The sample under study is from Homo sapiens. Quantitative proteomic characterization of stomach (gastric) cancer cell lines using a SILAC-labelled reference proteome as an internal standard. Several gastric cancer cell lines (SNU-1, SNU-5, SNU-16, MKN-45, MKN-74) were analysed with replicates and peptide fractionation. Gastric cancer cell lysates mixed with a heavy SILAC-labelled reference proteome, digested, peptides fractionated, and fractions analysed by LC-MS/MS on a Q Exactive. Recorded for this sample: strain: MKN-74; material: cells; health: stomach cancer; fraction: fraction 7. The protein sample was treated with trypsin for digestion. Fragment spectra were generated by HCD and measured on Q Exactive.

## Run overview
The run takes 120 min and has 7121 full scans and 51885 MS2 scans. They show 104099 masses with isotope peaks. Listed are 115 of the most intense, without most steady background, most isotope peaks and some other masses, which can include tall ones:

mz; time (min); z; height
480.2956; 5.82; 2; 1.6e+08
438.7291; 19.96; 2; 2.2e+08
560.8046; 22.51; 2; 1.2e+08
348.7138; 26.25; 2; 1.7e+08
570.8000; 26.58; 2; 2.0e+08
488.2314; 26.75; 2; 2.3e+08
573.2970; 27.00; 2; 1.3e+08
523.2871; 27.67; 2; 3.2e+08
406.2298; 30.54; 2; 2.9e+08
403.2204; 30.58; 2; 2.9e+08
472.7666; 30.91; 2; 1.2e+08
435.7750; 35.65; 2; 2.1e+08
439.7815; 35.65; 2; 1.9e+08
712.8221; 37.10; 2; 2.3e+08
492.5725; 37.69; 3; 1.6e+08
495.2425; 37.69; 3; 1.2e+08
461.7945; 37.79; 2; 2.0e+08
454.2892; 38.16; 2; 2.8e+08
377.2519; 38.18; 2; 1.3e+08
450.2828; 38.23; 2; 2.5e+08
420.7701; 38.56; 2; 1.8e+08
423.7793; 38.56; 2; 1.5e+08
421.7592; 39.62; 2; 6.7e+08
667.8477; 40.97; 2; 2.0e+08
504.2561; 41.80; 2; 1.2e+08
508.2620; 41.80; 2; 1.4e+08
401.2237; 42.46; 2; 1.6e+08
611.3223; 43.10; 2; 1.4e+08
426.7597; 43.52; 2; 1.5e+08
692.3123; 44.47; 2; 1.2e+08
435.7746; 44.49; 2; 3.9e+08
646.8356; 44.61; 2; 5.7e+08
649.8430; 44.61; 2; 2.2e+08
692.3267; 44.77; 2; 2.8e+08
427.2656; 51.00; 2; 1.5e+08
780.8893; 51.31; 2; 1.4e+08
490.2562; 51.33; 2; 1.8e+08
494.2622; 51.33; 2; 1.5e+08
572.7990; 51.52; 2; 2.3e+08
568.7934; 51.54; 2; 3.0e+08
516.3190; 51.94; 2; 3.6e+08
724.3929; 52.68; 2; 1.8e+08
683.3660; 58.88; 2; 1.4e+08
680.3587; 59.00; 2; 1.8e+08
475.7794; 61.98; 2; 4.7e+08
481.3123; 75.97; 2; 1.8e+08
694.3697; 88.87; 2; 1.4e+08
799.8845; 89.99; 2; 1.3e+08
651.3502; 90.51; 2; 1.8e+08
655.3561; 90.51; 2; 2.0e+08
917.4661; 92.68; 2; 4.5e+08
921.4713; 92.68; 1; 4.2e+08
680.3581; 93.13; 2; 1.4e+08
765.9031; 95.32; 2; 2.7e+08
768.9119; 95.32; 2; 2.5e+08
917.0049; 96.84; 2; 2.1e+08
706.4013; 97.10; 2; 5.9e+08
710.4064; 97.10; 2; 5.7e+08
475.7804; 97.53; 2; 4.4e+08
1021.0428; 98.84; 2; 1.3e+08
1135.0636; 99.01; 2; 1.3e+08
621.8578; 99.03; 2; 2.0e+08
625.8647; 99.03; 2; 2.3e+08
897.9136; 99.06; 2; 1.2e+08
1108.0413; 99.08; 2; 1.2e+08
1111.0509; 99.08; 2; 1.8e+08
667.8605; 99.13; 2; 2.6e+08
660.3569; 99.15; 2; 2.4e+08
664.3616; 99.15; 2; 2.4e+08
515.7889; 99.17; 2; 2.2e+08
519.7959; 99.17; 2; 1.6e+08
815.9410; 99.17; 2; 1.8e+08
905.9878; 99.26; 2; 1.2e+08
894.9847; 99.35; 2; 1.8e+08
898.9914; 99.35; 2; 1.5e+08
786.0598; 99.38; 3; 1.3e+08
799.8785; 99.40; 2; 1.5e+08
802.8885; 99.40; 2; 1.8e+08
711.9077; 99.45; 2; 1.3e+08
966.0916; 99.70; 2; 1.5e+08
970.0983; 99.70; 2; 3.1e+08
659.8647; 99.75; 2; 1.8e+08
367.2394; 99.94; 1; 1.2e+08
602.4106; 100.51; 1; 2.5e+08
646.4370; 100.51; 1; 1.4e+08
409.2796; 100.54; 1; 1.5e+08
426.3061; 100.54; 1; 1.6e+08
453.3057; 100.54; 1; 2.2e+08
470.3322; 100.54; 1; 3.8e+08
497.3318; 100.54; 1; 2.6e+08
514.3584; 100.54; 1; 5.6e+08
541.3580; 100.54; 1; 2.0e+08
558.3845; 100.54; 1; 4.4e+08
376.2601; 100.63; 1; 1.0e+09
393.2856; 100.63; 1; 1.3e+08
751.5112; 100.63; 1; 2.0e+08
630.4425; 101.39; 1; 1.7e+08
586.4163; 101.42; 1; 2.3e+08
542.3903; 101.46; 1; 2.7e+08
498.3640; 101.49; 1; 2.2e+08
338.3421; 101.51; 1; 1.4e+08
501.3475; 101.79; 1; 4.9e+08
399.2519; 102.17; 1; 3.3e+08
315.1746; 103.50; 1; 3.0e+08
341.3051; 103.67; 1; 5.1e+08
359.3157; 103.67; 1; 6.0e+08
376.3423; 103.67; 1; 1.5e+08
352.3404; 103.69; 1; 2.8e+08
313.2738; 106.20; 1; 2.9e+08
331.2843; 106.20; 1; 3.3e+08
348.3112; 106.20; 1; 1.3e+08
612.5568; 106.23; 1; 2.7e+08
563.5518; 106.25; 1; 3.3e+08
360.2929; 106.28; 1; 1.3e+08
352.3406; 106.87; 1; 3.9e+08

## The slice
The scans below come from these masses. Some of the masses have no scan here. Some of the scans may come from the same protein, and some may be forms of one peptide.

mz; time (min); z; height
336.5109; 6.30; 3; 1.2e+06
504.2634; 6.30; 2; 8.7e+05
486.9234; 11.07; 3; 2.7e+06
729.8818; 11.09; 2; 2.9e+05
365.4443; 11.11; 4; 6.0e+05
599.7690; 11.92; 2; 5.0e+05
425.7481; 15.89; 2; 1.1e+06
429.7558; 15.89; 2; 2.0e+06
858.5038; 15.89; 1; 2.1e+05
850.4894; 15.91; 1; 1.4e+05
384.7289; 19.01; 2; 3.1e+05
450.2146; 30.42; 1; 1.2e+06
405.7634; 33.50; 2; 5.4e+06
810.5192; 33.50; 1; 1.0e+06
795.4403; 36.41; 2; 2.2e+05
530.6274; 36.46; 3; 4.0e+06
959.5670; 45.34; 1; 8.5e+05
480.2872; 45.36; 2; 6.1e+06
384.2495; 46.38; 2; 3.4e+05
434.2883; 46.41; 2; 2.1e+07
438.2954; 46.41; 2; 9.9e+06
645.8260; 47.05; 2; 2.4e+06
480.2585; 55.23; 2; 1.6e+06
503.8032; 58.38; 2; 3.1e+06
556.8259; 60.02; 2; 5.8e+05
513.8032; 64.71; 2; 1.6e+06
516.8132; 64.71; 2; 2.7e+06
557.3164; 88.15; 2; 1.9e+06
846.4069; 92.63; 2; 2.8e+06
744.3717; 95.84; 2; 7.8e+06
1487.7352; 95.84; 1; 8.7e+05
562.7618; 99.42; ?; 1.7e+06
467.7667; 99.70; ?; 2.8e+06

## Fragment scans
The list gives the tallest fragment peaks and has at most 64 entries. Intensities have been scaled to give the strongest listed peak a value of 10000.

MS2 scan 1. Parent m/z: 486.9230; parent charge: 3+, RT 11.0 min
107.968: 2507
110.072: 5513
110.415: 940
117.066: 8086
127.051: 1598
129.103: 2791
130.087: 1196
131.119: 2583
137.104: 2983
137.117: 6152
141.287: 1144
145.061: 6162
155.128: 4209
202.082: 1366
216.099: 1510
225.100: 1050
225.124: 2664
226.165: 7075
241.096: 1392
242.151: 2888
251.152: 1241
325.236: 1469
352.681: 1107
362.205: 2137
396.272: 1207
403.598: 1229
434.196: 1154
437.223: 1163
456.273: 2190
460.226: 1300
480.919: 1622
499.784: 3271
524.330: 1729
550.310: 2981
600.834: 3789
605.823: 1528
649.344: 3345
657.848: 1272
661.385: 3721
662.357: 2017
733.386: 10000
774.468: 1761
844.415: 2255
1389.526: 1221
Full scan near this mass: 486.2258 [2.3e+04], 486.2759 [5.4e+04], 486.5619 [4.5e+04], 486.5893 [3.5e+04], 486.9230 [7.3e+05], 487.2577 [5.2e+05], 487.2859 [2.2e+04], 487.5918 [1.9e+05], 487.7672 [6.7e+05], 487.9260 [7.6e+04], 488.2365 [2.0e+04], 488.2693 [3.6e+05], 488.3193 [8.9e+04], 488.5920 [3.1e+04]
Candidate: GSNTTSHLHQAVAK[Label:13C(6)15N(2)] 0.99
Source protein: Cytochrome b-c1 complex subunit 2, mitochondrial (UQCRC2, P22695)
Assignments:
  117.066 a2
  226.165 y2
  145.061 b2
  137.117 y1-18
  110.072 immonium H
  155.128 y1
  600.834 y11(2+)
  661.385 y6
  649.344 y12-17(2+)
  499.784 y9(2+)
  550.310 y10(2+)
  242.151 int(AVA)
  456.273 y8(2+)
  774.468 y7
  524.330 y5
  480.919 p-18(3+)
  127.051 b2-18
  216.099 int(NT)
  325.236 y3
  241.096 b3-18
  202.082 int(SN)
  657.848 y12(2+)
  251.152 int(HL)
  396.272 y4
  225.100 int(SH)

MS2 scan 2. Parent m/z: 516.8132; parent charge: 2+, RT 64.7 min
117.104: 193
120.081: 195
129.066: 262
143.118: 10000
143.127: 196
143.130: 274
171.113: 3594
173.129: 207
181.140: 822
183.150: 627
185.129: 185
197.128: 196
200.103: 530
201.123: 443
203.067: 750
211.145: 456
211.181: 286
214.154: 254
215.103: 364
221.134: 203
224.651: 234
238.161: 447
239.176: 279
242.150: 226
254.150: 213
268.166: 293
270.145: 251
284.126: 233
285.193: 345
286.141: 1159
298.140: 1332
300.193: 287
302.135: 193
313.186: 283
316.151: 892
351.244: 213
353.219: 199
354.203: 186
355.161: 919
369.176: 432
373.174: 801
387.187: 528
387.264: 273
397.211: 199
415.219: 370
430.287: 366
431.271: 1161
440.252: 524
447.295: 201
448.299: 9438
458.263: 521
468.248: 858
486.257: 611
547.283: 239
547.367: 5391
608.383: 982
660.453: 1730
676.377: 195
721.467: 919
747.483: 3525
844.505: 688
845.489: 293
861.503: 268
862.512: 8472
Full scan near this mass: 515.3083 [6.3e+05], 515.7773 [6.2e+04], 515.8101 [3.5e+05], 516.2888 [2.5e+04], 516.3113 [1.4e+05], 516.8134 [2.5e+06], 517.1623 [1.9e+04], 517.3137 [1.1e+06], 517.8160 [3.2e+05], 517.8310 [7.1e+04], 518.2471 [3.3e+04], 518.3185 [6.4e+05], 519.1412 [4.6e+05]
Candidate: AVDSLVPIGR[Label:13C(6)] 0.99
Source protein: ATP synthase F(1) complex subunit alpha, mitochondrial (ATP5F1A, P25705)
Assignments:
  143.118 a2
  448.299 y4
  862.512 y8
  547.367 y5
  171.113 b2
  747.483 y7
  660.453 y6
  298.140 int(DSL-18)
  431.271 y4-17
  286.141 b3
  355.161 b4-18
  316.151 int(DSL)
  468.248 b5-18
  181.140 y1
  373.174 b4
  203.067 int(DS)
  844.505 y8-18
  183.150 int(PI-28)
  486.257 b5
  458.263 a5
  211.145 int(PI)
  238.161 y2
  201.123 int(SL)
  415.219 int(VDSL)
  430.287 y4-18
  215.103 int(VD)
  845.489 y8-17
  268.166 int(PIG)
  300.193 int(SLV)
  284.126 int(VDS-18)
  351.244 y3
  173.129 int(SL-28)
  221.134 y2-17
  197.128 int(VP)
  302.135 int(VDS)

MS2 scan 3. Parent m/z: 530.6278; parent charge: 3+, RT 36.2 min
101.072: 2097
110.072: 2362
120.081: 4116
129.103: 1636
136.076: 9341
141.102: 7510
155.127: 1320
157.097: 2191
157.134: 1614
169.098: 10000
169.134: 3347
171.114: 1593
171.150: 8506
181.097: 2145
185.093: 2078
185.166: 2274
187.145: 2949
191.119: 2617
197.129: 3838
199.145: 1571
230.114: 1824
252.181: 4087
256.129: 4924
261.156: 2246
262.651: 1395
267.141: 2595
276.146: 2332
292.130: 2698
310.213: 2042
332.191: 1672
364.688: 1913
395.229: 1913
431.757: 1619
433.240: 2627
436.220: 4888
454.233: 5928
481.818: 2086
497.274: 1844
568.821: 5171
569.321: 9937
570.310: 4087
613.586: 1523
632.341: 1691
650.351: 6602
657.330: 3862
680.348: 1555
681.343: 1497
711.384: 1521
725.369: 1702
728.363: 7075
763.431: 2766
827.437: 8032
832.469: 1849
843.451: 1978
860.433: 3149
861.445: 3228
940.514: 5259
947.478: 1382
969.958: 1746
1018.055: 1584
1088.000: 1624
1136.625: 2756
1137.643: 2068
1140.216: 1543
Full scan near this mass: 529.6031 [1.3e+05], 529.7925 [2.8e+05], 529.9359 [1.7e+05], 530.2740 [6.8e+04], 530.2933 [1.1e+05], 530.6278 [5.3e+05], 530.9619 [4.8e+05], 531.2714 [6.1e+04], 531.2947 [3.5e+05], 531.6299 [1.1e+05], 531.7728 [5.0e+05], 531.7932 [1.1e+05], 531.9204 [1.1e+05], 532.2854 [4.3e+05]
Candidate: PASPTPVIVASHTANK 0.99
Source protein: Coatomer subunit beta' (COPB2, P35606)
Assignments:
  169.098 b2
  827.437 y8
  141.102 a2
  728.363 y7
  650.351 b7
  454.233 b5
  940.514 y9
  568.821 y11(2+)
  256.129 b3
  436.220 b5-18
  570.310 y5
  657.330 y6
  197.129 int(PV)
  169.134 int(PV-28)
  763.431 b8
  1136.625 y11
  433.240 y4
  110.072 immonium H
  261.156 y2
  157.097 int(SP-28)
  185.093 int(SP)
  310.213 int(PVI)
  364.688 y7(2+)
  395.229 int(PTPV)
  632.341 b7-18
  332.191 y3
  129.103 y1-18
  171.114 int(VA)
  711.384 y14(2+)

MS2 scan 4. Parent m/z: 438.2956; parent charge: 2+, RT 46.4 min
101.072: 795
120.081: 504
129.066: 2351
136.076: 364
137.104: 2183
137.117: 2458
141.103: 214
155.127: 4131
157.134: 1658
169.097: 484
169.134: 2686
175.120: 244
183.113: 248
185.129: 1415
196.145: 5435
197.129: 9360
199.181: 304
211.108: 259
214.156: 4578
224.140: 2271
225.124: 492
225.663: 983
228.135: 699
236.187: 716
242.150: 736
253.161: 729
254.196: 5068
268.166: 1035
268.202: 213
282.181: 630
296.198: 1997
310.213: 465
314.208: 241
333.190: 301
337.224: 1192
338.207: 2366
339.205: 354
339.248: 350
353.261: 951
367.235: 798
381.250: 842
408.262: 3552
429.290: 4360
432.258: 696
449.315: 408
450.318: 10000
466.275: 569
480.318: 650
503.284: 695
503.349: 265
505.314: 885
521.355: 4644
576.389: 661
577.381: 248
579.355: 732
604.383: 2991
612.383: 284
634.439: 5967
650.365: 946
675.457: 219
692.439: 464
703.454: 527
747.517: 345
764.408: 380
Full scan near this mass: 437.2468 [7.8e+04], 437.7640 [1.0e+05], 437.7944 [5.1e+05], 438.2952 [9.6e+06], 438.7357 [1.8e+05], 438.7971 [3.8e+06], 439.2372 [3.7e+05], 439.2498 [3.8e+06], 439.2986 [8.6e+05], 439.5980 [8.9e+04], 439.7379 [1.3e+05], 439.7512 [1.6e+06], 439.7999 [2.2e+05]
Candidate: QILAPVVK[Label:13C(6)15N(2)] 0.60; alternatively QLLAPVVK[Label:13C(6)15N(2)] 0.35
Mass alone cannot separate the I and L versions.
Source protein: Ras GTPase-activating-like protein IQGAP1 (IQGAP1, P46940) (or a close relative)
Assignments, taking the likeliest candidate:
  450.318 y4
  197.129 int(PV)
  634.439 y6
  254.196 y2
  521.355 y5
  214.156 a2
  429.290 p-18(2+)
  155.127 y1
  408.262 b4-18
  604.383 b6-18
  169.134 int(PV-28)
  137.117 y1-18
  338.207 b3-17
  224.140 b2-18
  296.198 int(PVV)
  157.134 int(LA-28)
  185.129 int(LA)
  337.224 b3-18
  268.166 int(APV)
  225.663 y4(2+)
  353.261 y3
  505.314 b5-18
  381.250 int(LAPV)
  367.235 int(APVV)
  101.072 a1
  242.150 b2
  236.187 y2-18
  282.181 int(LAP)
  703.454 b7-18
  225.124 b2-17
  169.097 int(AP)
  747.517 y7
  141.103 int(AP-28)

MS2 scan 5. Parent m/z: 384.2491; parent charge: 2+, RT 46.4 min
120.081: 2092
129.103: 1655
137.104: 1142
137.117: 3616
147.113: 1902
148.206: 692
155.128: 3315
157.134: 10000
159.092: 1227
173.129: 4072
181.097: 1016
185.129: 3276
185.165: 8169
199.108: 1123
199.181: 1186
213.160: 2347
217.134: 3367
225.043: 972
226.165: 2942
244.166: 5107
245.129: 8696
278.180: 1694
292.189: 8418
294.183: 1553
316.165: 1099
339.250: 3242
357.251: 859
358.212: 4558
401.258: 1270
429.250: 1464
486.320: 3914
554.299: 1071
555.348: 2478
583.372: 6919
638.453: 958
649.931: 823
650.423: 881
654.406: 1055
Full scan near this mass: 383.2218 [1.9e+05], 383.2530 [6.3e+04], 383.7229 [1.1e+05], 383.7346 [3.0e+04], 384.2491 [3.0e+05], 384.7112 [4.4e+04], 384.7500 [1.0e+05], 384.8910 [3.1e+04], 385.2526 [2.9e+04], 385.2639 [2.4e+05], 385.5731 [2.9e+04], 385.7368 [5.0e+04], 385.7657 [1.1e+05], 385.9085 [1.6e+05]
Candidate: LAPFIAK[Label:13C(6)15N(2)] 0.99
Source protein: Ferrochelatase, mitochondrial (FECH, P22830)
Assignments:
  157.134 a2
  245.129 int(PF)
  292.189 y5(2+)
  583.372 y5
  358.212 int(PFI)
  486.320 y4
  137.117 y1-18
  217.134 int(PF-28)
  155.128 y1
  185.129 b2
  339.250 y3
  226.165 y2
  120.081 immonium F
  429.250 b4
  401.258 a4
  316.165 int(APF)
  654.406 y6

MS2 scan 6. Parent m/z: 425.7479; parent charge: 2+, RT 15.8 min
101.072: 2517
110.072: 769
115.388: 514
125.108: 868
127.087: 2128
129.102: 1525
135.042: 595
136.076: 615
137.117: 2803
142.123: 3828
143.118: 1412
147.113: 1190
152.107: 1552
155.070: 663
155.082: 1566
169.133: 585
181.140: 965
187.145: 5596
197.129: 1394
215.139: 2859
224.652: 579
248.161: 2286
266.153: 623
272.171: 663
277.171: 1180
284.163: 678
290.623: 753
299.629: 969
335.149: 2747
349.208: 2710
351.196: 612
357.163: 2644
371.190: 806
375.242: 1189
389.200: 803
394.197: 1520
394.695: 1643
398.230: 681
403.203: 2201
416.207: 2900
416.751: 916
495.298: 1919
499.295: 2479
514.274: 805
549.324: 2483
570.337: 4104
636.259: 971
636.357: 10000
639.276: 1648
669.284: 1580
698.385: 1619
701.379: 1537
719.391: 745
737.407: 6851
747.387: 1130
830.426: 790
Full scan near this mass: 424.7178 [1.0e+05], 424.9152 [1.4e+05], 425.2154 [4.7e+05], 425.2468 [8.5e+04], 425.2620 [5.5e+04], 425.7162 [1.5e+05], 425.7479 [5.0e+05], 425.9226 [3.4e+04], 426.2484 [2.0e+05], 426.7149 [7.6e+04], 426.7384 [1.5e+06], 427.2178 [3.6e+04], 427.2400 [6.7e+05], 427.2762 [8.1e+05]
Candidate: LTSSLTTK 0.95
Source protein: Cytochrome b-c1 complex subunit 2, mitochondrial (UQCRC2, P22695) (or a close relative)
Assignments:
  636.357 y6
  737.407 y7
  187.145 a2
  215.139 b2
  349.208 y3
  549.324 y5
  248.161 y2
  129.102 y1-18
  197.129 b2-18
  147.113 y1
  371.190 b4-18
  389.200 b4
  719.391 y7-18
  284.163 b3-18

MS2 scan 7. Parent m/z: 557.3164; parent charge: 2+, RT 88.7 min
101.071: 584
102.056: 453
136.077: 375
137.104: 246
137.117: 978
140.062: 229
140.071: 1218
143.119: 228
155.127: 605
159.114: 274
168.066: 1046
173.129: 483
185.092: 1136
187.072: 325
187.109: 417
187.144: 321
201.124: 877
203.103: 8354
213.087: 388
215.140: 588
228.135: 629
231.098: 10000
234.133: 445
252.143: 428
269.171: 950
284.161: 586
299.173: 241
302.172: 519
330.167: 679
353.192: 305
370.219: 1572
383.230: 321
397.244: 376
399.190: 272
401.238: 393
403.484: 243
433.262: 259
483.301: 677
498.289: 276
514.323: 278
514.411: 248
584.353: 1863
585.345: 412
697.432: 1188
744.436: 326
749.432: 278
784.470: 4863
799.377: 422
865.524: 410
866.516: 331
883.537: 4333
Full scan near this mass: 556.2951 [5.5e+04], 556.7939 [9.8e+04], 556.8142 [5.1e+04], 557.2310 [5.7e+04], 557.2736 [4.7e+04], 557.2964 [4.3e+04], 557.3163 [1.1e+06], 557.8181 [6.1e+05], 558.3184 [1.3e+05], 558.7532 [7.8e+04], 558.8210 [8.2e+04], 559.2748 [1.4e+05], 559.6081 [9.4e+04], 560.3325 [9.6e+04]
Candidate: TEVSLTLTNK[Label:13C(6)15N(2)] 0.99
Source protein: Ras GTPase-activating-like protein IQGAP1 (IQGAP1, P46940)
Assignments:
  231.098 b2
  203.103 a2
  784.470 y7
  883.537 y8
  584.353 y5
  370.219 y3
  697.432 y6
  137.117 y1-18
  269.171 y2
  201.124 int(SL)
  330.167 b3
  483.301 y4
  155.127 y1
  215.140 int(LT)
  302.172 a3
  173.129 int(SL-28)
  102.056 immonium E
  252.143 y2-17
  187.109 int(VS)
  865.524 y8-18
  401.238 int(VSLT)
  213.087 b2-18
  866.516 y8-17
  187.144 int(LT-28)
  353.192 y3-17
  159.114 int(VS-28)
  399.190 b4-18
  433.262 y8-18(2+)

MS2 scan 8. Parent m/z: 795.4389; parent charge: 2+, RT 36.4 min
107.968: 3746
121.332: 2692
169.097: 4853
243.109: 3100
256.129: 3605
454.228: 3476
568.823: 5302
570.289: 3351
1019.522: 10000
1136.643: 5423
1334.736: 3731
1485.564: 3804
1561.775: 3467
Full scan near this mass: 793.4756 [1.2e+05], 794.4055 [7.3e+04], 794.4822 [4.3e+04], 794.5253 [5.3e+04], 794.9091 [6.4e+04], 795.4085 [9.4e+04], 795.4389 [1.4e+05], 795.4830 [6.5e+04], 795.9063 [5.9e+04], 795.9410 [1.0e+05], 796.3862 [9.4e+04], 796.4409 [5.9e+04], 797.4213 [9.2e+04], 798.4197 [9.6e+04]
Same neutral mass as scan 3, at another charge and at about the same time. The peaks in common include that scan's b2, b3, b5, y11 and y11(2+).
Candidate: PASPTPVIVASHTANK 0.80
Source protein: Coatomer subunit beta' (COPB2, P35606), if the peptide is right
Assignments:
  1136.643 y11
  568.823 y11(2+)
  169.097 b2
  1334.736 y13
  256.129 b3
  454.228 b5
  570.289 y5

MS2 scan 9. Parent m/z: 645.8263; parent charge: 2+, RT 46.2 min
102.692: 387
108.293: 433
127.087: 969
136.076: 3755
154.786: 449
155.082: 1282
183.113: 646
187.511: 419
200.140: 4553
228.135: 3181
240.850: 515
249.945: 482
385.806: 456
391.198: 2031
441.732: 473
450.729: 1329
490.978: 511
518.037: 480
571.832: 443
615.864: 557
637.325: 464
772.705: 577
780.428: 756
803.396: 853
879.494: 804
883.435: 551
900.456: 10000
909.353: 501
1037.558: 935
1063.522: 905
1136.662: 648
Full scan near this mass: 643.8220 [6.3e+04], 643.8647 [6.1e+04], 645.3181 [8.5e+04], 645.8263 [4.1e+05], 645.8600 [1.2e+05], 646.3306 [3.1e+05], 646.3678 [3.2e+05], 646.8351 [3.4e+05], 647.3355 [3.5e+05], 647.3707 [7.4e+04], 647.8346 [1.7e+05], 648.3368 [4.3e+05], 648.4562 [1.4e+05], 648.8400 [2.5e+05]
Candidate: NLYPSSSPYTR[Label:13C(6)] 0.65
Source protein: Protein SGT1 homolog (SUGT1, Q9Y2Z0), if the peptide is right
Assignments:
  900.456 y8
  200.140 a2
  136.076 immonium Y
  228.135 b2
  391.198 b3
  450.729 y8(2+)
  1063.522 y9
  803.396 y7
  883.435 y8-17
  441.732 y8-18(2+)

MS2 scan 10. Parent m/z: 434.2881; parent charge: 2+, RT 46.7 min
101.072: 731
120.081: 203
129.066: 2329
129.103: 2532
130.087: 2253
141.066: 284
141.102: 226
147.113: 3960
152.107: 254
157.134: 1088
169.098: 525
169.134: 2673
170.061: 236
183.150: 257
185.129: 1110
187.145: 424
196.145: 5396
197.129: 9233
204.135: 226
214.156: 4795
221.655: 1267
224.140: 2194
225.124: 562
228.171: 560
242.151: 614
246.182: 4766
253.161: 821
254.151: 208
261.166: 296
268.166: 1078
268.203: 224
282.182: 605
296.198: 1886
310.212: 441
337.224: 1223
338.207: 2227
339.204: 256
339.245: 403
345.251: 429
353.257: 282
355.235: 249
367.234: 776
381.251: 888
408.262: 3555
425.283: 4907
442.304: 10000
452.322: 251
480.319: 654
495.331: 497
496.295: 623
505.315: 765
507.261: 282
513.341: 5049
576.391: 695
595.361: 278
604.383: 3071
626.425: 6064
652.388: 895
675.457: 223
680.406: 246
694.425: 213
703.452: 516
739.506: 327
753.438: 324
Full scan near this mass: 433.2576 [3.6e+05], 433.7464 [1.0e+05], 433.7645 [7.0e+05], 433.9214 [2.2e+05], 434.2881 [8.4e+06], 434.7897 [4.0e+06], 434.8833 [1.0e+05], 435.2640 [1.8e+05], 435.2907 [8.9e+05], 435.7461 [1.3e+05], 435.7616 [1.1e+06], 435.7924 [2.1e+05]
Candidate: QILAPVVK 0.70; alternatively QLLAPVVK 0.30
Mass alone cannot separate the I and L versions.
Source protein: Ras GTPase-activating-like protein IQGAP1 (IQGAP1, P46940) (or a close relative)
Assignments, taking the likeliest candidate:
  442.304 y4
  197.129 int(PV)
  626.425 y6
  513.341 y5
  425.283 p-18(2+)
  214.156 a2
  246.182 y2
  147.113 y1
  408.262 b4-18
  604.383 b6-18
  169.134 int(PV-28)
  129.103 y1-18
  130.087 y1-17
  338.207 b3-17
  224.140 b2-18
  296.198 int(PVV)
  221.655 y4(2+)
  337.224 b3-18
  185.129 int(LA)
  157.134 int(LA-28)
  268.166 int(APV)
  381.251 int(LAPV)
  367.234 int(APVV)
  505.315 b5-18
  101.072 a1
  242.151 b2
  282.182 int(LAP)
  225.124 b2-17
  228.171 y2-18
  169.098 int(AP)
  703.452 b7-18
  345.251 y3
  739.506 y7
  355.235 b3
  141.102 int(AP-28)

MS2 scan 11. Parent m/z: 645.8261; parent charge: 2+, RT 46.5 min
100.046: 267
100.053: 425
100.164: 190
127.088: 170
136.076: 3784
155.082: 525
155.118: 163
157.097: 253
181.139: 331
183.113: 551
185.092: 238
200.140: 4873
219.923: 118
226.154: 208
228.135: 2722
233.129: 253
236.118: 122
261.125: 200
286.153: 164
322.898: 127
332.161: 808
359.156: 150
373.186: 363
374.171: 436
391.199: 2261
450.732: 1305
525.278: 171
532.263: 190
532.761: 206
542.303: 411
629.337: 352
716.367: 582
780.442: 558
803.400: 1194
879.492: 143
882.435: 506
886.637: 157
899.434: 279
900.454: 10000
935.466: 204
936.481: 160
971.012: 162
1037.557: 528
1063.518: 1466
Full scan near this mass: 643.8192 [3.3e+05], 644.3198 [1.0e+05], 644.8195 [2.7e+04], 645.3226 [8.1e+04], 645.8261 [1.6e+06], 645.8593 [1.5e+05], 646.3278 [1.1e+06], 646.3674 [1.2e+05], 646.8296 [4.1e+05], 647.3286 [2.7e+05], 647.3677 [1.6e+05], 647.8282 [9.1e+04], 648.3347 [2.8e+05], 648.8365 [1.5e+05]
Candidate: NLYPSSSPYTR[Label:13C(6)] 0.99
Source protein: Protein SGT1 homolog (SUGT1, Q9Y2Z0)
Assignments:
  900.454 y8
  200.140 a2
  136.076 immonium Y
  228.135 b2
  391.199 b3
  1063.518 y9
  450.732 y8(2+)
  803.400 y7
  716.367 y6
  882.435 y8-18
  374.171 b3-17
  542.303 y4
  373.186 b3-18
  629.337 y5
  181.139 y1
  157.097 int(PS-28)
  233.129 int(YP-28)
  185.092 int(PS)
  532.761 y9(2+) 13C
  261.125 int(YP)
  532.263 y9(2+)
  525.278 y4-17
  359.156 int(PSSS)

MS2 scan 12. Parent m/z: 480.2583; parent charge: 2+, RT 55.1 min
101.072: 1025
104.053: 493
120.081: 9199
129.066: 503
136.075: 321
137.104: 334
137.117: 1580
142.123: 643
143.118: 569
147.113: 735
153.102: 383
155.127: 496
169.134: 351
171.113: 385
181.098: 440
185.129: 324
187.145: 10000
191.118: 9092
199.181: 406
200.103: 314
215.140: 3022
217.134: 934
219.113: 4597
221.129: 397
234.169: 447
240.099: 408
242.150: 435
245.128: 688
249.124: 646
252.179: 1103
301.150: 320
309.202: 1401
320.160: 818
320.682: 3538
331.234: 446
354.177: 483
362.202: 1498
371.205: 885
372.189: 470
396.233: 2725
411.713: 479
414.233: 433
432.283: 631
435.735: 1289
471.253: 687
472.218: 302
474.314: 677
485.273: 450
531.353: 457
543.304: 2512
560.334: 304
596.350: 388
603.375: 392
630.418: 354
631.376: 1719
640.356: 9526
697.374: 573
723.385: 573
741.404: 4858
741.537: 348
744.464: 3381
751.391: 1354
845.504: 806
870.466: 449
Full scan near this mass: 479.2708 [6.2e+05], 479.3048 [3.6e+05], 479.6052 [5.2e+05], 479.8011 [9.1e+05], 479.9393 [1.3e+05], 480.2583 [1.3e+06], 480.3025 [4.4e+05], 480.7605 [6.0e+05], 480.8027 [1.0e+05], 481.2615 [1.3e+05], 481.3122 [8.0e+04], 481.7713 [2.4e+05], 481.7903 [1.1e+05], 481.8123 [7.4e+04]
Candidate: AFTPFSGPK[Label:13C(6)15N(2)] 0.99
Source protein: Xaa-Pro dipeptidase (PEPD, P12955)
Assignments:
  640.356 y6
  120.081 immonium F
  191.118 a2
  741.404 y7
  219.113 b2
  320.682 y6(2+)
  396.233 y4
  543.304 y5
  137.117 y1-18
  362.202 y7-18(2+)
  309.202 y3
  435.735 y8-18(2+)
  252.179 y2
  217.134 int(PF-28)
  371.205 y7(2+)
  320.160 b3
  245.128 int(PF)
  471.253 p-18(2+)
  249.124 int(FT)
  723.385 y7-18
  155.127 y1
  870.466 y8-18
  234.169 y2-18
  221.129 int(FT-28)

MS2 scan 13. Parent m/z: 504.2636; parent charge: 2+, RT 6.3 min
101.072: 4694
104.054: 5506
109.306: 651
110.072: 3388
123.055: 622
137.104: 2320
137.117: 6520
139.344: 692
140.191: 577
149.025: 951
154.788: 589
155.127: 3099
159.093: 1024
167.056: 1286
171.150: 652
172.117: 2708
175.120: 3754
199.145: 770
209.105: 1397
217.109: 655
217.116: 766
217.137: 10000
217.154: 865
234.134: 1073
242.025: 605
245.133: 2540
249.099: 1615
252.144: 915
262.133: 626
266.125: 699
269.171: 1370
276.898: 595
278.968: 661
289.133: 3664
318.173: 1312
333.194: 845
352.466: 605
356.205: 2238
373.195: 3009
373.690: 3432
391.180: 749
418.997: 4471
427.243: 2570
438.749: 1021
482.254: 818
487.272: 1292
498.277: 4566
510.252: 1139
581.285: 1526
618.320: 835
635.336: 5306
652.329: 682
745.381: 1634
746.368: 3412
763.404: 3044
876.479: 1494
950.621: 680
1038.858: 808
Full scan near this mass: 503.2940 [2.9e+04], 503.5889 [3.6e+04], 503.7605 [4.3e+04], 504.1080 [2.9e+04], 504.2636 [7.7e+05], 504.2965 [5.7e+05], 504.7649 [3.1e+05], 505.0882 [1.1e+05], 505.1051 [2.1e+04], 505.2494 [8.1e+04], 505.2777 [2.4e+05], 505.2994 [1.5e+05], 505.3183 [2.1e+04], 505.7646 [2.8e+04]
Candidate: MLQHAASNK[Label:13C(6)15N(2)] 0.99
Source protein: Ras GTPase-activating-like protein IQGAP1 (IQGAP1, P46940)
Assignments:
  217.137 a2
  137.117 y1-18
  104.054 immonium M
  635.336 y6
  101.072 immonium Q
  498.277 y5
  373.690 y7-17(2+)
  746.368 y7-17
  110.072 immonium H
  155.127 y1
  763.404 y7
  373.195 b3
  427.243 y4
  245.133 b2
  356.205 y3
  745.381 y7-18
  581.285 b5
  876.479 y8
  209.105 int(HA)
  269.171 y2
  318.173 y6(2+)
  510.252 b4
  438.749 y8(2+)
  252.144 y2-17
  618.320 y6-17
  482.254 a4
  266.125 int(QH)
  652.329 b6

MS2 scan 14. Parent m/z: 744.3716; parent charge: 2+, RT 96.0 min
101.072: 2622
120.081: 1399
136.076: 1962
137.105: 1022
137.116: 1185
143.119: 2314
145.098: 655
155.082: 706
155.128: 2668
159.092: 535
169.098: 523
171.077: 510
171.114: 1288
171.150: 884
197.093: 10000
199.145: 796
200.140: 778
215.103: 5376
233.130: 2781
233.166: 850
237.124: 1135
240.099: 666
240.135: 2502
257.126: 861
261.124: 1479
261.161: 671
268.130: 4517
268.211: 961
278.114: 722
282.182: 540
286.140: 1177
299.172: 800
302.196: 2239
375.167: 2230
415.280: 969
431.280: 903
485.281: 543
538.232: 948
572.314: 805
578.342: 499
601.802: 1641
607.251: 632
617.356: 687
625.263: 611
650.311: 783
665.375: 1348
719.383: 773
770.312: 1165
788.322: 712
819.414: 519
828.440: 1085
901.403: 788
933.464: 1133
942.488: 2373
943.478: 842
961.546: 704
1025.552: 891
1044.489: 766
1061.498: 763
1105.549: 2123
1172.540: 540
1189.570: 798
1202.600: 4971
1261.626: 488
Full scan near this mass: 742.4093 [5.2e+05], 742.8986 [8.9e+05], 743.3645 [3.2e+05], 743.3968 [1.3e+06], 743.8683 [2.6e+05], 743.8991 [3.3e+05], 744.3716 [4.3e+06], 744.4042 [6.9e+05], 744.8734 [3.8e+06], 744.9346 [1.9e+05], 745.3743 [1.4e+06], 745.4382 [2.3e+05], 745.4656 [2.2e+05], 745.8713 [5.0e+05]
Candidate: GLQQQNSDWYLK[Label:13C(6)15N(2)] 0.99
Source protein: Ras GTPase-activating-like protein IQGAP1 (IQGAP1, P46940)
Assignments:
  155.128 y1
  101.072 immonium Q
  143.119 a2
  136.076 immonium Y
  171.114 b2
  137.116 y1-18
  933.464 y7
  268.211 y2
  431.280 y3
  299.172 b3
  1189.570 y9
  650.311 y10-18(2+)
  1044.489 y8-17
  1061.498 y8
  617.356 y4
  1172.540 y9-17
  159.092 immonium W
  819.414 y6

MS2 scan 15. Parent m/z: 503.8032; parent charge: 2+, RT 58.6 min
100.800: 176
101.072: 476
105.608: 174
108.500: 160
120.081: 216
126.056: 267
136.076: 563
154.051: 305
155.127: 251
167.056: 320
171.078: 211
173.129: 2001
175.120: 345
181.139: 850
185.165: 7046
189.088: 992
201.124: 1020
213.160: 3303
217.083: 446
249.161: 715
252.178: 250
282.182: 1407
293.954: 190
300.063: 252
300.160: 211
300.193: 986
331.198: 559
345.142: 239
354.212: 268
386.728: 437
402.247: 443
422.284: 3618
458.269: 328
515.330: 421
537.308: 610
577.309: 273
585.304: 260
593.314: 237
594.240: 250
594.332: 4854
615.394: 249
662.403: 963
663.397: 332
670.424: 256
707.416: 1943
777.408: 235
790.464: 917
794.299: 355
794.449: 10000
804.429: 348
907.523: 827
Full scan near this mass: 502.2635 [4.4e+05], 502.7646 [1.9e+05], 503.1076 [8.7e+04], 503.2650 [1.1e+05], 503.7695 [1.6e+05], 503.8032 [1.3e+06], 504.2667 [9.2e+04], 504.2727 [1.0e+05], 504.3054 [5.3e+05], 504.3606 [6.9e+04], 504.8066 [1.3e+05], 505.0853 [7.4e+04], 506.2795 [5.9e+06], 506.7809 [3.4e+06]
Candidate: VLSIGDGIAR[Label:13C(6)] 0.99
Source protein: ATP synthase F(1) complex subunit alpha, mitochondrial (ATP5F1A, P25705)
Assignments:
  794.449 y8
  185.165 a2
  594.332 y6
  422.284 y4
  213.160 b2
  173.129 int(LS-28)
  707.416 y7
  282.182 b3-18
  201.124 int(LS)
  300.193 b3
  181.139 y1
  537.308 y5
  577.309 y6-17
  354.212 y7(2+)
  252.178 y2

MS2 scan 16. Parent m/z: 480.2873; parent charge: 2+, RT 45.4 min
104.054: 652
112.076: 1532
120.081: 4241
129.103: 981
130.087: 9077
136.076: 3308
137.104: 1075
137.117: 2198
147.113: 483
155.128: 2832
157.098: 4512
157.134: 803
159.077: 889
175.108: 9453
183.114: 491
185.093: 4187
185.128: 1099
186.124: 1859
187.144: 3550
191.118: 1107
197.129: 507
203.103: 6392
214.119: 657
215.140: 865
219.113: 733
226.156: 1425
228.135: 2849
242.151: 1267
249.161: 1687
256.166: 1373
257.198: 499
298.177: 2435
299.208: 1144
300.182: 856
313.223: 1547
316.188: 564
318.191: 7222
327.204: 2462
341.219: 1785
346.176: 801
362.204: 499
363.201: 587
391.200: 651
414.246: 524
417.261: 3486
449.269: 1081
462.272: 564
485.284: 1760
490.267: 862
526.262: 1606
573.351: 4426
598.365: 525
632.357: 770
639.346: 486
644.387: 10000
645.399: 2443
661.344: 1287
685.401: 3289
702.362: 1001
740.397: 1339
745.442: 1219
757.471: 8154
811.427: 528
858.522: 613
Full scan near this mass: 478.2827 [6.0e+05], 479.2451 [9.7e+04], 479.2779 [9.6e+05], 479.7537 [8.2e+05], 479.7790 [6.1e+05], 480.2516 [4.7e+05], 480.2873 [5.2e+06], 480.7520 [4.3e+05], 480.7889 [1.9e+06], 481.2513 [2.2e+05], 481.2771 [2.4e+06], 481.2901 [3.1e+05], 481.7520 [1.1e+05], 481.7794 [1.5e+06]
Candidate: TITLNVYK[Label:13C(6)15N(2)] 0.99
Source protein: Protein CLEC16A (CLEC16A, Q2KHT3)
Assignments:
  644.387 y5
  318.191 y2
  187.144 a2
  417.261 y3
  136.076 immonium Y
  155.128 y1
  327.204 int(LNV)
  298.177 b3-18
  137.117 y1-18
  745.442 y6
  215.140 b2
  490.267 int(LNVY)
  300.182 y2-18
  858.522 y7
  316.188 b3
  197.129 b2-18

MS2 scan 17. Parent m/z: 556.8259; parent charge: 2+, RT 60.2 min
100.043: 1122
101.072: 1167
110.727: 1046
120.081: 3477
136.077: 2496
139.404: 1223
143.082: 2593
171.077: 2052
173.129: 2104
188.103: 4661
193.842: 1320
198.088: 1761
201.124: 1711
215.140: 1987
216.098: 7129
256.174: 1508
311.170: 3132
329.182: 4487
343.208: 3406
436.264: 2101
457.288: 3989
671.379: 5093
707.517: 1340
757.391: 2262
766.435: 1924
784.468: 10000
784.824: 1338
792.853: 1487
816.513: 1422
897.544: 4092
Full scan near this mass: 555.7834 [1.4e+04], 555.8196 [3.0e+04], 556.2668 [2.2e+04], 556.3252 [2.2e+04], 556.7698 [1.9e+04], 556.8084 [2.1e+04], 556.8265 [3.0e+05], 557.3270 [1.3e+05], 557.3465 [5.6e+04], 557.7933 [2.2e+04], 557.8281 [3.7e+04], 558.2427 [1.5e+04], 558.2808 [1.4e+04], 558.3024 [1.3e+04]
Candidate: NTLLSQISTK[Label:13C(6)15N(2)] 0.99
Source protein: Golgin subfamily B member 1 (GOLGB1, Q14789)
Assignments:
  784.468 y7
  216.098 b2
  671.379 y6
  188.103 a2
  329.182 b3
  897.544 y8
  343.208 y3
  311.170 b3-18
  173.129 int(LS-28)
  215.140 int(TL)
  198.088 b2-18
  201.124 int(LS)
  256.174 y2
  101.072 immonium Q

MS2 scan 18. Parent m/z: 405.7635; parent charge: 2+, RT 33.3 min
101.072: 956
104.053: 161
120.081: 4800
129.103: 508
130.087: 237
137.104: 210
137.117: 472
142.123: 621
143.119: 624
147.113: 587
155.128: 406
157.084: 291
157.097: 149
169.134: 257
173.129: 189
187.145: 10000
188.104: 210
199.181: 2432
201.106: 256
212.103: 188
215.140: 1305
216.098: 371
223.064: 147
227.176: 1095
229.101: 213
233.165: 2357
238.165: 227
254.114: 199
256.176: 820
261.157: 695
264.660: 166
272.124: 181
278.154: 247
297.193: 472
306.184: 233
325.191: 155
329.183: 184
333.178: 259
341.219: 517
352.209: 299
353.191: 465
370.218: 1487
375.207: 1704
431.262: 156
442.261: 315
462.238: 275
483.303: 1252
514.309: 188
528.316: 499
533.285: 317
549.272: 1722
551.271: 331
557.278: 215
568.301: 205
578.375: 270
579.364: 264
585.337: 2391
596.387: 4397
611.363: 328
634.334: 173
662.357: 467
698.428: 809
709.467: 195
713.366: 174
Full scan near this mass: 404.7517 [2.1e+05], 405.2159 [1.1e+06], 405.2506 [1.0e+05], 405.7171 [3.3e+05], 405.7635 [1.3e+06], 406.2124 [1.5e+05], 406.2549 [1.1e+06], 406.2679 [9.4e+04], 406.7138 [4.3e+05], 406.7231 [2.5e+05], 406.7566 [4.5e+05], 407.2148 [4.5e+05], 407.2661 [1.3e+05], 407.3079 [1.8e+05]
Candidate: TILLNTK[Label:13C(6)15N(2)] 0.99
Source protein: Ras GTPase-activating-like protein IQGAP1 (IQGAP1, P46940)
Assignments:
  187.145 a2
  596.387 y5
  199.181 int(IL-28)
  370.218 y3
  215.140 b2
  483.303 y4
  227.176 int(IL)
  256.176 y2
  341.219 int(LLN)
  137.117 y1-18
  353.191 y3-17
  155.128 y1
  216.098 int(NT)
  352.209 y3-18
  578.375 y5-18
  579.364 y5-17
  238.165 y2-18
  188.104 int(NT-28)
  709.467 y6
  329.183 int(LNT)

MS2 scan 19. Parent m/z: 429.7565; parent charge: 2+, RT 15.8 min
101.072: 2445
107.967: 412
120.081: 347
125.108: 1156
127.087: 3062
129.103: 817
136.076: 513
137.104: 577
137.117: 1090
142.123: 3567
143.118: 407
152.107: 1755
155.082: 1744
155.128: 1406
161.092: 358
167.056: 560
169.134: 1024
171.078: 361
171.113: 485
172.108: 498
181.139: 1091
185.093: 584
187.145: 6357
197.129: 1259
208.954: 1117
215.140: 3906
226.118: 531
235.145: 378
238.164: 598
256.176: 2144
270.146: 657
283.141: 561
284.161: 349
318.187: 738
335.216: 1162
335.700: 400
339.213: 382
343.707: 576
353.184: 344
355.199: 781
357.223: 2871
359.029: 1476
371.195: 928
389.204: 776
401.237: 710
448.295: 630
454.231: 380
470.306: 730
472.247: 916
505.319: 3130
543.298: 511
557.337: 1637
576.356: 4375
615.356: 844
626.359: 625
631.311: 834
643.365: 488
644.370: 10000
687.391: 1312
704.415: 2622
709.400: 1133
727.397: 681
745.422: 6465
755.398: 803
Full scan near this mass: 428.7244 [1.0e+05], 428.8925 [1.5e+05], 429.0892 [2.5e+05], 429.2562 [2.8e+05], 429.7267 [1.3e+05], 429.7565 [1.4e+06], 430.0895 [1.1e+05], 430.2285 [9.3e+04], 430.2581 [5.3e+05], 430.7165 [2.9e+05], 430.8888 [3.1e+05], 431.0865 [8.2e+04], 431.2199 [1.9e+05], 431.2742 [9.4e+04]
Compared with scan 6, this peptide measures about 8.02 Da heavier. Recurring here: that scan's b2 and b4. Moved by the same mass: that scan's y1 to 155.128, y2 to 256.176, y3 to 357.223, y5 to 557.337, y6 to 644.370.
Candidate: LTSSLTTK[Label:13C(6)15N(2)] 0.95
Source protein: Cytochrome b-c1 complex subunit 2, mitochondrial (UQCRC2, P22695) (or a close relative)
Assignments:
  644.370 y6
  745.422 y7
  187.145 a2
  215.140 b2
  357.223 y3
  256.176 y2
  557.337 y5
  155.128 y1
  197.129 b2-18
  137.117 y1-18
  371.195 b4-18
  389.204 b4
  470.306 y4
  626.359 y6-18
  238.164 y2-18
  339.213 y3-18
  284.161 b3-18

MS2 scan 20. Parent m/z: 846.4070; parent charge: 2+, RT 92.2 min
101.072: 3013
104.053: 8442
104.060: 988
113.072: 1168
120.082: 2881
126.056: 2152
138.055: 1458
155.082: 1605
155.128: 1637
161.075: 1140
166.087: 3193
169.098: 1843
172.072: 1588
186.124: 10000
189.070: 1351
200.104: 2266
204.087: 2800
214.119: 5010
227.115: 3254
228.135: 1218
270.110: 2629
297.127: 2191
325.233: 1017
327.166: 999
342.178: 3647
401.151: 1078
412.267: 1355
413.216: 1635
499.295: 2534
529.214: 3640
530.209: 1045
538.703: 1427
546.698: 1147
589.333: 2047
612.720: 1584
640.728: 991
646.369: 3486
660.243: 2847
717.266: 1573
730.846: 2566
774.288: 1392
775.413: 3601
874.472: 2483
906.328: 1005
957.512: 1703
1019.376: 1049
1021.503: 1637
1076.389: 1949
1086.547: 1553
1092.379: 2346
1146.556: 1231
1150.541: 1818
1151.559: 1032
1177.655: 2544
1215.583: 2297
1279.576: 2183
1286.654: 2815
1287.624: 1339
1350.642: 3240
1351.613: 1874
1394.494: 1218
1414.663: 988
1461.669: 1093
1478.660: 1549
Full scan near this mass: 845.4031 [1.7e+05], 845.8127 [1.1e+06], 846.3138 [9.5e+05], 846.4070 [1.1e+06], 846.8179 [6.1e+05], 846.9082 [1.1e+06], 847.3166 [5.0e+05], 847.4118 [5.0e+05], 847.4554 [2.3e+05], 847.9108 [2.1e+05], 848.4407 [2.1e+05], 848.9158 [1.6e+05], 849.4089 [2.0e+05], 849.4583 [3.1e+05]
Candidate: NVQAEEM[Oxidation]VEFSSGLK[Label:13C(6)15N(2)] 0.99
Source protein: ATP synthase F(1) complex subunit alpha, mitochondrial (ATP5F1A, P25705)
Assignments:
  186.124 a2
  104.053 immonium M
  214.119 b2
  342.178 b3
  775.413 y7
  646.369 y6
  1350.642 y12
  101.072 immonium Q
  120.082 immonium F
  730.846 y13-18(2+)
  499.295 y5
  874.472 y8
  200.104 int(QA)
  1279.576 y11
  1150.541 y10
  957.512 y9-64
  155.128 y1
  1021.503 y9
  413.216 b4
  412.267 y4
  228.135 int(VQ)
  1461.669 y13-17
  325.233 y3

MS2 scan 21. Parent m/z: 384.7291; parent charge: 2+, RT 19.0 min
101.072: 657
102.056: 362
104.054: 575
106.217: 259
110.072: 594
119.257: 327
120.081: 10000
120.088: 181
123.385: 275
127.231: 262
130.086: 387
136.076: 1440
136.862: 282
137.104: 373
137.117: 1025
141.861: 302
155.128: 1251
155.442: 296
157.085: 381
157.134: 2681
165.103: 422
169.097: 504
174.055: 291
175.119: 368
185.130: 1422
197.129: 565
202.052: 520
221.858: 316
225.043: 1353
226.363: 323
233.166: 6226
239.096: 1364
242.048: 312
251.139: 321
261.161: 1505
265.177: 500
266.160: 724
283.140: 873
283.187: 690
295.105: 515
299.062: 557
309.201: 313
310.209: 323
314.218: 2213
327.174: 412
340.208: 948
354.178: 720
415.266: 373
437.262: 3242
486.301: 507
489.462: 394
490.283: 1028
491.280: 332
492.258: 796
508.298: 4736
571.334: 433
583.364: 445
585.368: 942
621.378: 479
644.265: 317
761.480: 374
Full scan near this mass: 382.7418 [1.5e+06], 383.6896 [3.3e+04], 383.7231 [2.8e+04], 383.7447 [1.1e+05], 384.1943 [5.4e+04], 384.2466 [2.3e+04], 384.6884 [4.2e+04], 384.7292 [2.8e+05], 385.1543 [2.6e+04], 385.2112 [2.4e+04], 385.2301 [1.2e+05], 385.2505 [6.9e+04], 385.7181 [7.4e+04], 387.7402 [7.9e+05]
Candidate: FIAPGQK[Label:13C(6)15N(2)] 0.99
Source protein: Asparaginyl-tRNA synthetase (NARS2, Q96I59)
Assignments:
  120.081 immonium F
  233.166 a2
  508.298 y5
  437.262 y4
  157.134 int(IA-28)
  261.161 b2
  185.130 int(IA)
  155.128 y1
  137.117 y1-18
  340.208 y3
  283.140 int(PGQ)
  266.160 y2-17
  354.178 int(APGQ)
  283.187 y2
  101.072 immonium Q
  169.097 int(AP)
  265.177 y2-18
  621.378 y6

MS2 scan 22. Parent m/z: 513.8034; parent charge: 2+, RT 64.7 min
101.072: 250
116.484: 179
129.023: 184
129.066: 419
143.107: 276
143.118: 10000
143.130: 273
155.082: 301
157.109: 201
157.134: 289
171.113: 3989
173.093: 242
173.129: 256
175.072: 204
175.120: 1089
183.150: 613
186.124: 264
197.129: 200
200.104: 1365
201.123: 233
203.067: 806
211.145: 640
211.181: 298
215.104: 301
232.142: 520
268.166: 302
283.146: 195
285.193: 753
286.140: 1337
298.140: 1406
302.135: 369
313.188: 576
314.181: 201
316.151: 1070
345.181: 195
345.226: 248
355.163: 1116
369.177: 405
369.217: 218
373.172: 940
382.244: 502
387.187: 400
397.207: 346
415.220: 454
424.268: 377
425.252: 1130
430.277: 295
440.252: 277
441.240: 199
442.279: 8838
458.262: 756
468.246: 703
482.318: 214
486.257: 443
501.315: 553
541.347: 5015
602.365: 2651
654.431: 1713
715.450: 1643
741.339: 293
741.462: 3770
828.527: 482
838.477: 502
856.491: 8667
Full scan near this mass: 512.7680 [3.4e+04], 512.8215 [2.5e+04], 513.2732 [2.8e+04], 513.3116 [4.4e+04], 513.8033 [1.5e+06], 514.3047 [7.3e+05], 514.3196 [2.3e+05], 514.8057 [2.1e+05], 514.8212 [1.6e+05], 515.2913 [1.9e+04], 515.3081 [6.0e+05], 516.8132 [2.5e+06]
Relative to scan 2, the neutral mass is about 6.02 Da lighter. The peaks in common include that scan's b2, b3, b4 and b5. Moved by the same mass: that scan's y1 to 175.120, y2 to 232.142, y3 to 345.226, y4 to 442.279, y5 to 541.347.
Candidate: AVDSLVPIGR 0.99
Source protein: ATP synthase F(1) complex subunit alpha, mitochondrial (ATP5F1A, P25705)
Assignments:
  143.118 a2
  442.279 y4
  856.491 y8
  541.347 y5
  171.113 b2
  741.462 y7
  654.431 y6
  298.140 int(DSL-18)
  286.140 b3
  425.252 y4-17
  355.163 b4-18
  175.120 y1
  316.151 int(DSL)
  373.172 b4
  203.067 int(DS)
  458.262 a5
  468.246 b5-18
  211.145 int(PI)
  183.150 int(PI-28)
  232.142 y2
  838.477 y8-18
  415.220 int(VDSL)
  486.257 b5
  424.268 y4-18
  302.135 int(VDS)
  268.166 int(PIG)
  215.104 int(VD)
  173.129 int(SL-28)
  345.226 y3
  201.123 int(SL)
  175.072 int(DS-28)
  157.109 y1-18
  197.129 int(VP)
  345.181 a4
Probable second peptide in the scan: GAALITAVGVR (2+, m/z 514.32): b2 129.066, b3 200.104, b4 313.188, y4 430.277, y5 501.315, y6 602.365, y7 715.450, y8 828.527

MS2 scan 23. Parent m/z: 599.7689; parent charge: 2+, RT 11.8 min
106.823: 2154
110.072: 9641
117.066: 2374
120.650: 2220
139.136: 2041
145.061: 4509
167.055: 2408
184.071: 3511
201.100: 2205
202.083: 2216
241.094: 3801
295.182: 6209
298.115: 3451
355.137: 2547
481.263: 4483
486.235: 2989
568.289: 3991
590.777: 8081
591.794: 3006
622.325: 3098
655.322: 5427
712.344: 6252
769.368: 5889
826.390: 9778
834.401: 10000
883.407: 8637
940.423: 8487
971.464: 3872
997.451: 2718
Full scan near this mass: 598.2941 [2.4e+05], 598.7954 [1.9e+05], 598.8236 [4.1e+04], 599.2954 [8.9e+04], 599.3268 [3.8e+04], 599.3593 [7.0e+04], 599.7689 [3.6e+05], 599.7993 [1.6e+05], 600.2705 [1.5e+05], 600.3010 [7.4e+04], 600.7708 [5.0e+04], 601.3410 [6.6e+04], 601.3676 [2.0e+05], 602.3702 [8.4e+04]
Candidate: SGGGGGGGGSSWGGR[Label:13C(6)] 0.99
Source protein: Heterogeneous nuclear ribonucleoprotein A0 (HNRNPA0, Q13151)
Assignments:
  826.390 y9
  883.407 y10
  940.423 y11
  712.344 y7
  295.182 y3
  769.368 y8
  655.322 y6
  145.061 b2
  481.263 y4
  568.289 y5
  241.094 b4-18
  184.071 b3-18
  298.115 b5-18
  997.451 y12
  355.137 b6-18
  117.066 a2
  202.083 b3

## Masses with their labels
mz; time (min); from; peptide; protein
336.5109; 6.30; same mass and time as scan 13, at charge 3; MLQHAASNK[Label:13C(6)15N(2)]; IQGAP1
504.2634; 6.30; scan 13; MLQHAASNK[Label:13C(6)15N(2)]; IQGAP1
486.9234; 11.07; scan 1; GSNTTSHLHQAVAK[Label:13C(6)15N(2)]; UQCRC2
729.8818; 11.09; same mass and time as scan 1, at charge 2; GSNTTSHLHQAVAK[Label:13C(6)15N(2)]; UQCRC2
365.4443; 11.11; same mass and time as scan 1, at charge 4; GSNTTSHLHQAVAK[Label:13C(6)15N(2)]; UQCRC2
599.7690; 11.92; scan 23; SGGGGGGGGSSWGGR[Label:13C(6)]; HNRNPA0
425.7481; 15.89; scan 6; LTSSLTTK; UQCRC2 (or a close relative)
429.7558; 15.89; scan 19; LTSSLTTK[Label:13C(6)15N(2)]; UQCRC2 (or a close relative)
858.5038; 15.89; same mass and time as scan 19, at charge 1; LTSSLTTK[Label:13C(6)15N(2)]; UQCRC2 (or a close relative)
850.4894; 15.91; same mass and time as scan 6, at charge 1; LTSSLTTK; UQCRC2 (or a close relative)
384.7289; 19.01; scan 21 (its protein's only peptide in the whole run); FIAPGQK[Label:13C(6)15N(2)]; NARS2 (rests on one peptide)
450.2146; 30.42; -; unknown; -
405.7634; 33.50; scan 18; TILLNTK[Label:13C(6)15N(2)]; IQGAP1
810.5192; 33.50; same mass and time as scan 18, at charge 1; TILLNTK[Label:13C(6)15N(2)]; IQGAP1
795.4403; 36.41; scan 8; PASPTPVIVASHTANK (uncertain); COPB2, if the peptide is right
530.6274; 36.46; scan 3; PASPTPVIVASHTANK; COPB2
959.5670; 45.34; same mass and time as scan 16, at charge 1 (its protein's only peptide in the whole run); TITLNVYK[Label:13C(6)15N(2)]; CLEC16A (rests on one peptide)
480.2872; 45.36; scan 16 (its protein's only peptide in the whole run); TITLNVYK[Label:13C(6)15N(2)]; CLEC16A (rests on one peptide)
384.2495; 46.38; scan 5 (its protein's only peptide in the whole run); LAPFIAK[Label:13C(6)15N(2)]; FECH (rests on one peptide)
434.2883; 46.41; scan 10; QILAPVVK (I or L uncertain); IQGAP1 (or a close relative)
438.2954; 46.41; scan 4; QILAPVVK[Label:13C(6)15N(2)] (I or L uncertain); IQGAP1 (or a close relative)
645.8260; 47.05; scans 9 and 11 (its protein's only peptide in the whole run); NLYPSSSPYTR[Label:13C(6)]; SUGT1 (rests on one peptide)
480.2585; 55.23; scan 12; AFTPFSGPK[Label:13C(6)15N(2)]; PEPD
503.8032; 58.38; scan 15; VLSIGDGIAR[Label:13C(6)]; ATP5F1A
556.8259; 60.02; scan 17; NTLLSQISTK[Label:13C(6)15N(2)]; GOLGB1
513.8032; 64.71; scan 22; AVDSLVPIGR; ATP5F1A
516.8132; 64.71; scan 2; AVDSLVPIGR[Label:13C(6)]; ATP5F1A
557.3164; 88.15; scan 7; TEVSLTLTNK[Label:13C(6)15N(2)]; IQGAP1
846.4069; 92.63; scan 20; NVQAEEM[Oxidation]VEFSSGLK[Label:13C(6)15N(2)]; ATP5F1A
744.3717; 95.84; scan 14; GLQQQNSDWYLK[Label:13C(6)15N(2)]; IQGAP1
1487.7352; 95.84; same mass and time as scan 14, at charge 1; GLQQQNSDWYLK[Label:13C(6)15N(2)]; IQGAP1
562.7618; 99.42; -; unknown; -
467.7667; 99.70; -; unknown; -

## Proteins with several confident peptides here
- Scans 1, 6 and 19: 2 peptides of Cytochrome b-c1 complex subunit 2, mitochondrial (UQCRC2, P22695). These scans cover residues 85-92 and 302-315 of its 453 residues. 1 of the peptides could also come from a close relative.
- Scans 2, 15, 20 and 22: 3 peptides of ATP synthase F(1) complex subunit alpha, mitochondrial (ATP5F1A, P25705). These scans cover residues 74-83, 89-103 and 195-204 of its 553 residues.
- Scans 4, 7, 10, 13, 14 and 18: 5 peptides of Ras GTPase-activating-like protein IQGAP1 (IQGAP1, P46940). These scans cover residues 337-348, 1070-1077, 1231-1239, 1359-1368 and 1383-1389 of its 1657 residues. 1 of the peptides could also come from a close relative.